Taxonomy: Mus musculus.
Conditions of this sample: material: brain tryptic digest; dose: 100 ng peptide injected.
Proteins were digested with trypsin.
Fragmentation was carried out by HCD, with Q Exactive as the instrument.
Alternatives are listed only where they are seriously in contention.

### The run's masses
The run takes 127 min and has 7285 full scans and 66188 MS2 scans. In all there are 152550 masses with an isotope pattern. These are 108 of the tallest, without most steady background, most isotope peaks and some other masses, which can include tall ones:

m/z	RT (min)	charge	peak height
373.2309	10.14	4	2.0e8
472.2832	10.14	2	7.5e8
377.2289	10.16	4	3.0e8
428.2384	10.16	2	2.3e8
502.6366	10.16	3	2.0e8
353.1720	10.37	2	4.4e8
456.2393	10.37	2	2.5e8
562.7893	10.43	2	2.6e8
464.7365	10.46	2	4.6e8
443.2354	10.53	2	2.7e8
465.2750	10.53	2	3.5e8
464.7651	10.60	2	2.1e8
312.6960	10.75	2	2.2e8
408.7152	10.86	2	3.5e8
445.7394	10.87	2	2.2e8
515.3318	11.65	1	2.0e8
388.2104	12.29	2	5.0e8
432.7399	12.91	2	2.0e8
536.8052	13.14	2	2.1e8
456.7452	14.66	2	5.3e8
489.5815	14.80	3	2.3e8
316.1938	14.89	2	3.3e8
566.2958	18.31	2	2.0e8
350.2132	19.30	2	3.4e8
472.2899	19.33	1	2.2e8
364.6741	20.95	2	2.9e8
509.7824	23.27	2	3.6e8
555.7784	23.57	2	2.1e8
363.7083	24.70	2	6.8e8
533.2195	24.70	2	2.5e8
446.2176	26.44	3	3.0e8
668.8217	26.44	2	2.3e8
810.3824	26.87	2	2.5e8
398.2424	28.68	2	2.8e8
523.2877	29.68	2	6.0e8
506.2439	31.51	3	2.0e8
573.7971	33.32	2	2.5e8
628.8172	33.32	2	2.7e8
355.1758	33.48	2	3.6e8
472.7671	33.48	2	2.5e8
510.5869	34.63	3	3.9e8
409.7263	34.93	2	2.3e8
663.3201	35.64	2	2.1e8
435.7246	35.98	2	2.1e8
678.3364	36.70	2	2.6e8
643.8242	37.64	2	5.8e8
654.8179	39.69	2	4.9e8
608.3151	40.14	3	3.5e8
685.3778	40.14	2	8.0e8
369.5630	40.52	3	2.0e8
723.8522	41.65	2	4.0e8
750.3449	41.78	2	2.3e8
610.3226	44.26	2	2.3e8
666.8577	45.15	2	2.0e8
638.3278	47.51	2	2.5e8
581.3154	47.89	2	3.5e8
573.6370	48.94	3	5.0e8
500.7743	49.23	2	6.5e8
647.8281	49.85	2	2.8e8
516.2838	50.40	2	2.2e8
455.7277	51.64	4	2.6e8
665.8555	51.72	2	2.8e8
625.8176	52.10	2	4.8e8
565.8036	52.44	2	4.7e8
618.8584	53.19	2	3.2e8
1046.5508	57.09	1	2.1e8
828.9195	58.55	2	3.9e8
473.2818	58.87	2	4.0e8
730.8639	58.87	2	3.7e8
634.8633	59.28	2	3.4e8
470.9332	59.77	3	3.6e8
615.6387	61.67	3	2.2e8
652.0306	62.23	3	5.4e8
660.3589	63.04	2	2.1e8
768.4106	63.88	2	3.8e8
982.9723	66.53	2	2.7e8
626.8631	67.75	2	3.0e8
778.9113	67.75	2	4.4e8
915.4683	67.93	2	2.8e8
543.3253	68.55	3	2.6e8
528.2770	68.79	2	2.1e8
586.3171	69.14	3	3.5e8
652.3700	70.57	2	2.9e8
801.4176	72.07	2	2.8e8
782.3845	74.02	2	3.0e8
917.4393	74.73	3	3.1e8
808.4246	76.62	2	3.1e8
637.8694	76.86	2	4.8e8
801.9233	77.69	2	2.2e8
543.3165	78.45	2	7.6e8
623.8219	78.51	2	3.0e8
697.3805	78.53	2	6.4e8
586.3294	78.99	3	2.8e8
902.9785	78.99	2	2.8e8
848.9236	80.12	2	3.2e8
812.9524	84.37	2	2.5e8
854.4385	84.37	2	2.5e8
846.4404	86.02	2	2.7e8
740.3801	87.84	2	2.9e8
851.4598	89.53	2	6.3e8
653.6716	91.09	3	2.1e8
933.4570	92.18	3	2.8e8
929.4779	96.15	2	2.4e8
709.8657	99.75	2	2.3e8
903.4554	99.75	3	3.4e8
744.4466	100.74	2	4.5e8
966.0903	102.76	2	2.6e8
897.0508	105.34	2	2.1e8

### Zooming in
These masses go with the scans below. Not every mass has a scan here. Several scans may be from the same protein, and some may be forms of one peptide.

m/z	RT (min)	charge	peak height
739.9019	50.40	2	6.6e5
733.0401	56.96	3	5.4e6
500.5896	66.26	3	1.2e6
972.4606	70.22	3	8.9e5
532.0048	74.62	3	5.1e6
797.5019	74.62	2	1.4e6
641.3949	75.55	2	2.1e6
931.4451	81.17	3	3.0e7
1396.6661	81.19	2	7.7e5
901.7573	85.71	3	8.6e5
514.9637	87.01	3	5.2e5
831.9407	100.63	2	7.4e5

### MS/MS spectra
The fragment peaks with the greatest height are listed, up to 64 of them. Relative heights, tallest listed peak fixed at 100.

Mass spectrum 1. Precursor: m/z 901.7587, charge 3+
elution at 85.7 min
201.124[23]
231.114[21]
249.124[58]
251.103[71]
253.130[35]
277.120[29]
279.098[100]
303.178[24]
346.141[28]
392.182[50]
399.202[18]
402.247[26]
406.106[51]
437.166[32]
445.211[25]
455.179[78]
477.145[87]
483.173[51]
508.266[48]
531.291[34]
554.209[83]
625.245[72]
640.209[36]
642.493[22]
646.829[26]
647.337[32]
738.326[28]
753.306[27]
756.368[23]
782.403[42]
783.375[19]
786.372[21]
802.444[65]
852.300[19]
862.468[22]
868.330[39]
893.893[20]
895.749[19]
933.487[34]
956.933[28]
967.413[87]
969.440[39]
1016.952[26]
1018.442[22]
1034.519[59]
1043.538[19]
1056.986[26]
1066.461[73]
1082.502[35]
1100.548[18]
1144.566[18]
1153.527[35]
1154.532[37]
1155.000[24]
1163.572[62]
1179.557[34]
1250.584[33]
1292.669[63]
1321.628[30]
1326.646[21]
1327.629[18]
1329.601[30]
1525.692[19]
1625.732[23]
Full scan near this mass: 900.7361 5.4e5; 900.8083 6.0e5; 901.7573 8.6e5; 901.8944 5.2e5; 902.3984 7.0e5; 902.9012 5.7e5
Possible sequences:
1. EFSVQSLTSVVN(deam)EEGFYETQSHGK | 80%
Assigned peaks: 786.372 y7, 1153.527 y10, 1625.732 y14, 956.933 y17^2, 1056.986 y19^2, 277.120 b2, 1250.584 b22^2, 346.141 b3-18, 445.211 b4-18, 249.124 a2, 895.749 p-18^3, 1154.532 y10+i

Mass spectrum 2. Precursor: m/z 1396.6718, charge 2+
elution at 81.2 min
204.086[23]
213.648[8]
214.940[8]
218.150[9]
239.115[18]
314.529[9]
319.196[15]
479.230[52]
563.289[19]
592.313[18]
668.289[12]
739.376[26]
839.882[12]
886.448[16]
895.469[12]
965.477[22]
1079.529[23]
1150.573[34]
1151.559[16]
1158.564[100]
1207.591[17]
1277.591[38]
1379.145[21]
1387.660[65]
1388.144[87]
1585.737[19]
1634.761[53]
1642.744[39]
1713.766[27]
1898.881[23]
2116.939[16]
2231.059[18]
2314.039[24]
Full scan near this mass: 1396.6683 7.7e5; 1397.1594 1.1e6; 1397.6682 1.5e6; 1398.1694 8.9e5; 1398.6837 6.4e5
Possible sequences:
1. HTGPGILSMANAGPNTN(deam)GSQFFIC(cam)TAK | 98%
Assigned peaks: 218.150 y2, 319.196 y3, 479.230 y4, 592.313 y5, 739.376 y6, 886.448 y7, 1158.564 y10, 1585.737 y14, 1642.744 y15, 1713.766 y16, 1898.881 y18, 2116.939 y20, 1277.591 y25^2, 239.115 b2, 563.289 b6, 965.477 b10, 1079.529 b11, 1150.573 b12, 1207.591 b13, 1634.761 b17, 1387.660 p-18^2, 1388.144 p-17^2

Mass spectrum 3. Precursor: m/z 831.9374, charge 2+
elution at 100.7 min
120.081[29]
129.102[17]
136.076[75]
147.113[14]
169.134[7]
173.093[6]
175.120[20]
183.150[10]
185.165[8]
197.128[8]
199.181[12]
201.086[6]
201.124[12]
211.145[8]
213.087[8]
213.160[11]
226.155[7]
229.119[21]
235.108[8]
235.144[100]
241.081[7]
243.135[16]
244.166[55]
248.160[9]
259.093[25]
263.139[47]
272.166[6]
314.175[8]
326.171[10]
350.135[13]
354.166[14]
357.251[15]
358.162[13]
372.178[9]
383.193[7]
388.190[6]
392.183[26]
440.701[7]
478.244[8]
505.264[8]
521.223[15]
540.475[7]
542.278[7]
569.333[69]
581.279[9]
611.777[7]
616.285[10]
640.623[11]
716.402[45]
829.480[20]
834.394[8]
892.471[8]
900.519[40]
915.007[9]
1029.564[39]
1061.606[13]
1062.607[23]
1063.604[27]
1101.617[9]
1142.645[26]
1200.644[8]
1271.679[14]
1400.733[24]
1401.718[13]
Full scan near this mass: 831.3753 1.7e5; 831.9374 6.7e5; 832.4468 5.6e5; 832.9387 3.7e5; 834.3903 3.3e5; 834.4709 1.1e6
Possible sequences:
1. YVEELEALFPDLPK | 99%
Assigned peaks: 147.113 y1, 244.166 y2, 357.251 y3, 569.333 y5, 716.402 y6, 829.480 y7, 900.519 y8, 1029.564 y9, 1142.645 y10, 1271.679 y11, 1400.733 y12, 263.139 b2, 392.183 b3, 521.223 b4, 834.394 b7, 129.102 y1-18, 226.155 y2-18, 1401.718 b12-18, 235.144 a2, 173.093 internal EA-28, 183.150 internal LP-28, 201.086 internal EA, 201.124 internal VE-28, 211.145 internal LP, 213.087 internal PD, 229.119 internal VE, 241.081 internal EE-18, 243.135 internal EL, 259.093 internal EE, 326.171 internal PDL, 354.166 internal EEL-18, 358.162 internal VEE, 372.178 internal EEL, 120.081 imm F, 136.076 imm Y

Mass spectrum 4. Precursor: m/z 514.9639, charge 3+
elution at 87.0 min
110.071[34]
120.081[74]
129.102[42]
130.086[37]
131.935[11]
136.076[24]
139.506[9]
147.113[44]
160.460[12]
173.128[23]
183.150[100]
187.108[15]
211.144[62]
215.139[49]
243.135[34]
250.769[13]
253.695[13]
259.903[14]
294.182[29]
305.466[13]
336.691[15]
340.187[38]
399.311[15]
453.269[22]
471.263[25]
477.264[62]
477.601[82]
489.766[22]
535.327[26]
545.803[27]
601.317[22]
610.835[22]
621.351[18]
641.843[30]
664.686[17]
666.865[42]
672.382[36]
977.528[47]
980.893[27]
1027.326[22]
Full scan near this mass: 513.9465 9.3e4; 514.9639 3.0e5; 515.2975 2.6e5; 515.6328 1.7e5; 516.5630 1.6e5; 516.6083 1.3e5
Possible sequences:
1. LPLELGTFHQLFK | 99%
Assigned peaks: 147.113 y1, 294.182 y2, 535.327 y4, 672.382 y5, 336.691 y5^2, 977.528 y8, 545.803 y9^2, 666.865 y11^2, 477.264 y12^3, 211.144 b2, 453.269 b4, 129.102 y1-18, 130.086 y1-17, 601.317 y10-18^2, 183.150 a2, 215.139 internal LE-28, 243.135 internal LE, 340.187 internal PLE, 110.071 imm H, 120.081 imm F, 477.601 y12^3+i

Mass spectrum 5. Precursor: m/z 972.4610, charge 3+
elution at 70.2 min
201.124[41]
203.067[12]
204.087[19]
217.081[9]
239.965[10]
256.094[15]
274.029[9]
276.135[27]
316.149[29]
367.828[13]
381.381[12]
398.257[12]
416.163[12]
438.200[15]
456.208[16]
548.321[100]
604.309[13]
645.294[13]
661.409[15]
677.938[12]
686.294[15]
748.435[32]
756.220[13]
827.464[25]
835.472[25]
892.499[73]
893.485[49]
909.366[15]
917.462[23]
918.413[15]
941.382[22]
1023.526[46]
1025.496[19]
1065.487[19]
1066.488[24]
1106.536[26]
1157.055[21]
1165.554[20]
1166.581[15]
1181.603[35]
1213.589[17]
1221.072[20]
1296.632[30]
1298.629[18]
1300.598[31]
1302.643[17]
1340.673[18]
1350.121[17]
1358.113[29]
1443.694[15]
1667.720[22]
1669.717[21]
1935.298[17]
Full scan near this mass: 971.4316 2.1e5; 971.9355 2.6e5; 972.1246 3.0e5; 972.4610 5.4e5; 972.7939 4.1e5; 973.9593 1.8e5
Possible sequences:
1. SLDSAETYSQHAQ(deam)SLDGTMGSSIPLYR | 65%
2. SLDSAETYSQ(deam)HAQSLDGTMGSSIPLYR | 20%
3. SLDSAETYSQHAQSLDGTMGSSIPLYR at M+1 | 5%
Assigned peaks for the first candidate: 548.321 y4, 661.409 y5, 748.435 y6, 835.472 y7, 892.499 y8, 1023.526 y9, 1181.603 y11, 1296.632 y12, 917.462 y17^2, 1106.536 y20^2, 1157.055 y21^2, 1300.598 y24^2, 1358.113 y25^2, 201.124 b2, 316.149 b3, 456.208 b5-18, 686.294 b7-18, 203.067 internal DS, 217.081 internal Q(deam)S

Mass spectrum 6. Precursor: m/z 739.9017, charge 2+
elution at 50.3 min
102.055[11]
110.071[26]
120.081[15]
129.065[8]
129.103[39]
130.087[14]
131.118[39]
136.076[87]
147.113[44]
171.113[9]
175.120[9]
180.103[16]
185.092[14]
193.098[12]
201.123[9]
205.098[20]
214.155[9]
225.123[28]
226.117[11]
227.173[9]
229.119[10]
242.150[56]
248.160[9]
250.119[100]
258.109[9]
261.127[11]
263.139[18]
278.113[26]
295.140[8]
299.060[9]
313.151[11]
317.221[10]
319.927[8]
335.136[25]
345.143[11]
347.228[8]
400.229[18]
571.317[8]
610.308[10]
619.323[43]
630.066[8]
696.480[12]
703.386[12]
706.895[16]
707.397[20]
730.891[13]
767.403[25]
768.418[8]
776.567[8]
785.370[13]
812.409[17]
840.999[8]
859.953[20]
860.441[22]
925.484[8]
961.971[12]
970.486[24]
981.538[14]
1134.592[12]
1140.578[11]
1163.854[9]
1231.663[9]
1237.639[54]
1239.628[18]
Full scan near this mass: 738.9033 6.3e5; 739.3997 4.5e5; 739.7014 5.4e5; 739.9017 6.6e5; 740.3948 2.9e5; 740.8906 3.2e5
Possible sequences:
1. LQPSQLSSNLYTK | 99%
Assigned peaks: 147.113 y1, 248.160 y2, 812.409 y7, 925.484 y8, 1140.578 y10, 1237.639 y11, 619.323 y11^2, 242.150 b2, 129.103 y1-18, 130.087 y1-17, 610.308 y11-18^2, 225.123 b2-17, 214.155 a2, 730.891 p-18^2, 295.140 internal QPS-18, 313.151 internal QPS, 136.076 imm Y

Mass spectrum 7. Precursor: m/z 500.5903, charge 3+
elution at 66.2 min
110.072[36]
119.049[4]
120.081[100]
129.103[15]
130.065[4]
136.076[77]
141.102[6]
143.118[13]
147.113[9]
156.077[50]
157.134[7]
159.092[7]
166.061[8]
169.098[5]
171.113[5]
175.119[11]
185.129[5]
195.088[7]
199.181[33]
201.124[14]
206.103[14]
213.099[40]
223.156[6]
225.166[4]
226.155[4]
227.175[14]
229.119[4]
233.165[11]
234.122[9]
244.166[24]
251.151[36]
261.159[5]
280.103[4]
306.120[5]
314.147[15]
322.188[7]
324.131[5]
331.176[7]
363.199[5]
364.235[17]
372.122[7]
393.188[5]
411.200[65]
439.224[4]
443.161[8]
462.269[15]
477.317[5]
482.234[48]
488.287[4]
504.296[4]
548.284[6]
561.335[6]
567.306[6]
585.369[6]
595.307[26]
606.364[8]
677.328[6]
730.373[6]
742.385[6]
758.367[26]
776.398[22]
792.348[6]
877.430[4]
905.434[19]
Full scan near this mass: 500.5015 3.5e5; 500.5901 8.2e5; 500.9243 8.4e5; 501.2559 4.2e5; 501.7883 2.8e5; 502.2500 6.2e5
Possible sequences:
1. IHAC(cam)LYFIAPTGH | 99%
Assigned peaks: 156.077 y1, 213.099 y2, 314.147 y3, 411.200 y4, 206.103 y4^2, 482.234 y5, 742.385 y7, 251.151 b2, 322.188 b3, 595.307 b5, 758.367 b6, 905.434 b7, 195.088 y2-18, 393.188 y4-18, 223.156 a2, 567.306 a5, 730.373 a6, 141.102 internal AP-28, 157.134 internal IA-28, 169.098 internal AP, 185.129 internal IA, 233.165 internal FI-28, 261.159 internal FI, 110.072 imm H, 120.081 imm F, 136.076 imm Y

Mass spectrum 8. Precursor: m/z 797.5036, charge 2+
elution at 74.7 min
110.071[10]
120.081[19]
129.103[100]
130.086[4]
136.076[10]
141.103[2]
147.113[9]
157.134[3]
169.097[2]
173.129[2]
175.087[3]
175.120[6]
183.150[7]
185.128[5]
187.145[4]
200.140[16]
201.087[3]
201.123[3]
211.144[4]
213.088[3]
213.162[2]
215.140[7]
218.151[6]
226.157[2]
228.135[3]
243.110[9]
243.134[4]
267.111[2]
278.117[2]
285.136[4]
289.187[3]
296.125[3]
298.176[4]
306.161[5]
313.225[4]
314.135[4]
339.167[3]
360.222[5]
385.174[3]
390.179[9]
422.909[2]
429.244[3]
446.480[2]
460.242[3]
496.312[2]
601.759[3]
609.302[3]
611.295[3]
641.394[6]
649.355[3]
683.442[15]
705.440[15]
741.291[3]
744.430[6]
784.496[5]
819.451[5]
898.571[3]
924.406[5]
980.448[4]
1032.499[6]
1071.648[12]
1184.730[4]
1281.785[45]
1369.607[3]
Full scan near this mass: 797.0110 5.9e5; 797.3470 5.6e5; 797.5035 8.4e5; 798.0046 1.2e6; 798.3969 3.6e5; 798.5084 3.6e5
Possible sequences:
1. IAKPLSSLTPLIAAAK | 99%
Assigned peaks: 147.113 y1, 218.151 y2, 289.187 y3, 360.222 y4, 683.442 y7, 784.496 y8, 1071.648 y11, 1184.730 y12, 1281.785 y13, 641.394 y13^2, 705.440 y14^2, 185.128 b2, 313.225 b3, 129.103 y1-18, 130.086 y1-17, 200.140 y2-18, 201.123 y2-17, 157.134 a2, 298.176 internal PLS

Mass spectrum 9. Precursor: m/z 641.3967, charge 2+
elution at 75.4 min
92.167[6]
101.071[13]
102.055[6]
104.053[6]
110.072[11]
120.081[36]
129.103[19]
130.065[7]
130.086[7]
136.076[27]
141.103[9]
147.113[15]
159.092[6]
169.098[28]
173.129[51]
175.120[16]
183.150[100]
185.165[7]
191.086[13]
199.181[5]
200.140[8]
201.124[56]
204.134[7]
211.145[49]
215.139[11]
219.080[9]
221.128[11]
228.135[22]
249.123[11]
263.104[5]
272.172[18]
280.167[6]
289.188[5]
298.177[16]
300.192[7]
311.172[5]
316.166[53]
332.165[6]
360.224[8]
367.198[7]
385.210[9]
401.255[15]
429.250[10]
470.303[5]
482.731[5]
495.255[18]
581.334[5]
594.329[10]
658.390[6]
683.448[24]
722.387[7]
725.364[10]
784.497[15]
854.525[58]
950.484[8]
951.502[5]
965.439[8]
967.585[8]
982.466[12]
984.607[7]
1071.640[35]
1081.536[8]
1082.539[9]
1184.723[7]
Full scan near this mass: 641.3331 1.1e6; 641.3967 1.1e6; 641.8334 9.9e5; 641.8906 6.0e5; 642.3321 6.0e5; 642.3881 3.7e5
Against scan 8, this peptide measures about 312.21 Da lighter. The peaks in common include that scan's y1, y3, y4, y7, y8, y11 and y12.
Possible sequences:
1. PLSSLTPLIAAAK | 99%
Assigned peaks: 147.113 y1, 289.188 y3, 360.224 y4, 683.448 y7, 784.497 y8, 984.607 y10, 1071.640 y11, 1184.723 y12, 211.145 b2, 298.177 b3, 385.210 b4, 129.103 y1-18, 130.086 y1-17, 200.140 y2-18, 201.124 y2-17, 967.585 y10-17, 280.167 b3-18, 367.198 b4-18, 581.334 b6-18, 183.150 a2

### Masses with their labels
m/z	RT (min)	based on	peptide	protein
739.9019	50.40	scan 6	LQPSQLSSNLYTK	Sacs
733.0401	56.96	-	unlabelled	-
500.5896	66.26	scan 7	IHAC(cam)LYFIAPTGH	Septin11
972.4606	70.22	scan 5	SLDSAETYSQHAQ(deam)SLDGTMGSSIPLYR (modification uncertain)	Sorbs2
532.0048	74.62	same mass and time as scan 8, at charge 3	IAKPLSSLTPLIAAAK	a variant or close relative of Pak1
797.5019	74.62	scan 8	IAKPLSSLTPLIAAAK	a variant or close relative of Pak1
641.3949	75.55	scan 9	PLSSLTPLIAAAK	a variant or close relative of Pak1
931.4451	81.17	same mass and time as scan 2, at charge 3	HTGPGILSMANAGPNTN(deam)GSQFFIC(cam)TAK	Ppia
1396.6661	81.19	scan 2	HTGPGILSMANAGPNTN(deam)GSQFFIC(cam)TAK	Ppia
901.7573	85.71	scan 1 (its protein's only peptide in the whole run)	EFSVQSLTSVVN(deam)EEGFYETQSHGK (uncertain)	Tiam2, if the peptide is right (rests on one peptide)
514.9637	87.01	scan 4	LPLELGTFHQLFK	Sacs
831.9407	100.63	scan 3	YVEELEALFPDLPK	Prune1

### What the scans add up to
- Scans 4 and 6: 2 peptides of Sacsin (Sacs, Q9JLC8). These scans cover residues 277-289 and 3830-3842 of its 4582 residues.
- Scans 8 and 9: 2 peptides of Serine/threonine-protein kinase PAK 1 (Pak1, O88643) or of its close relatives.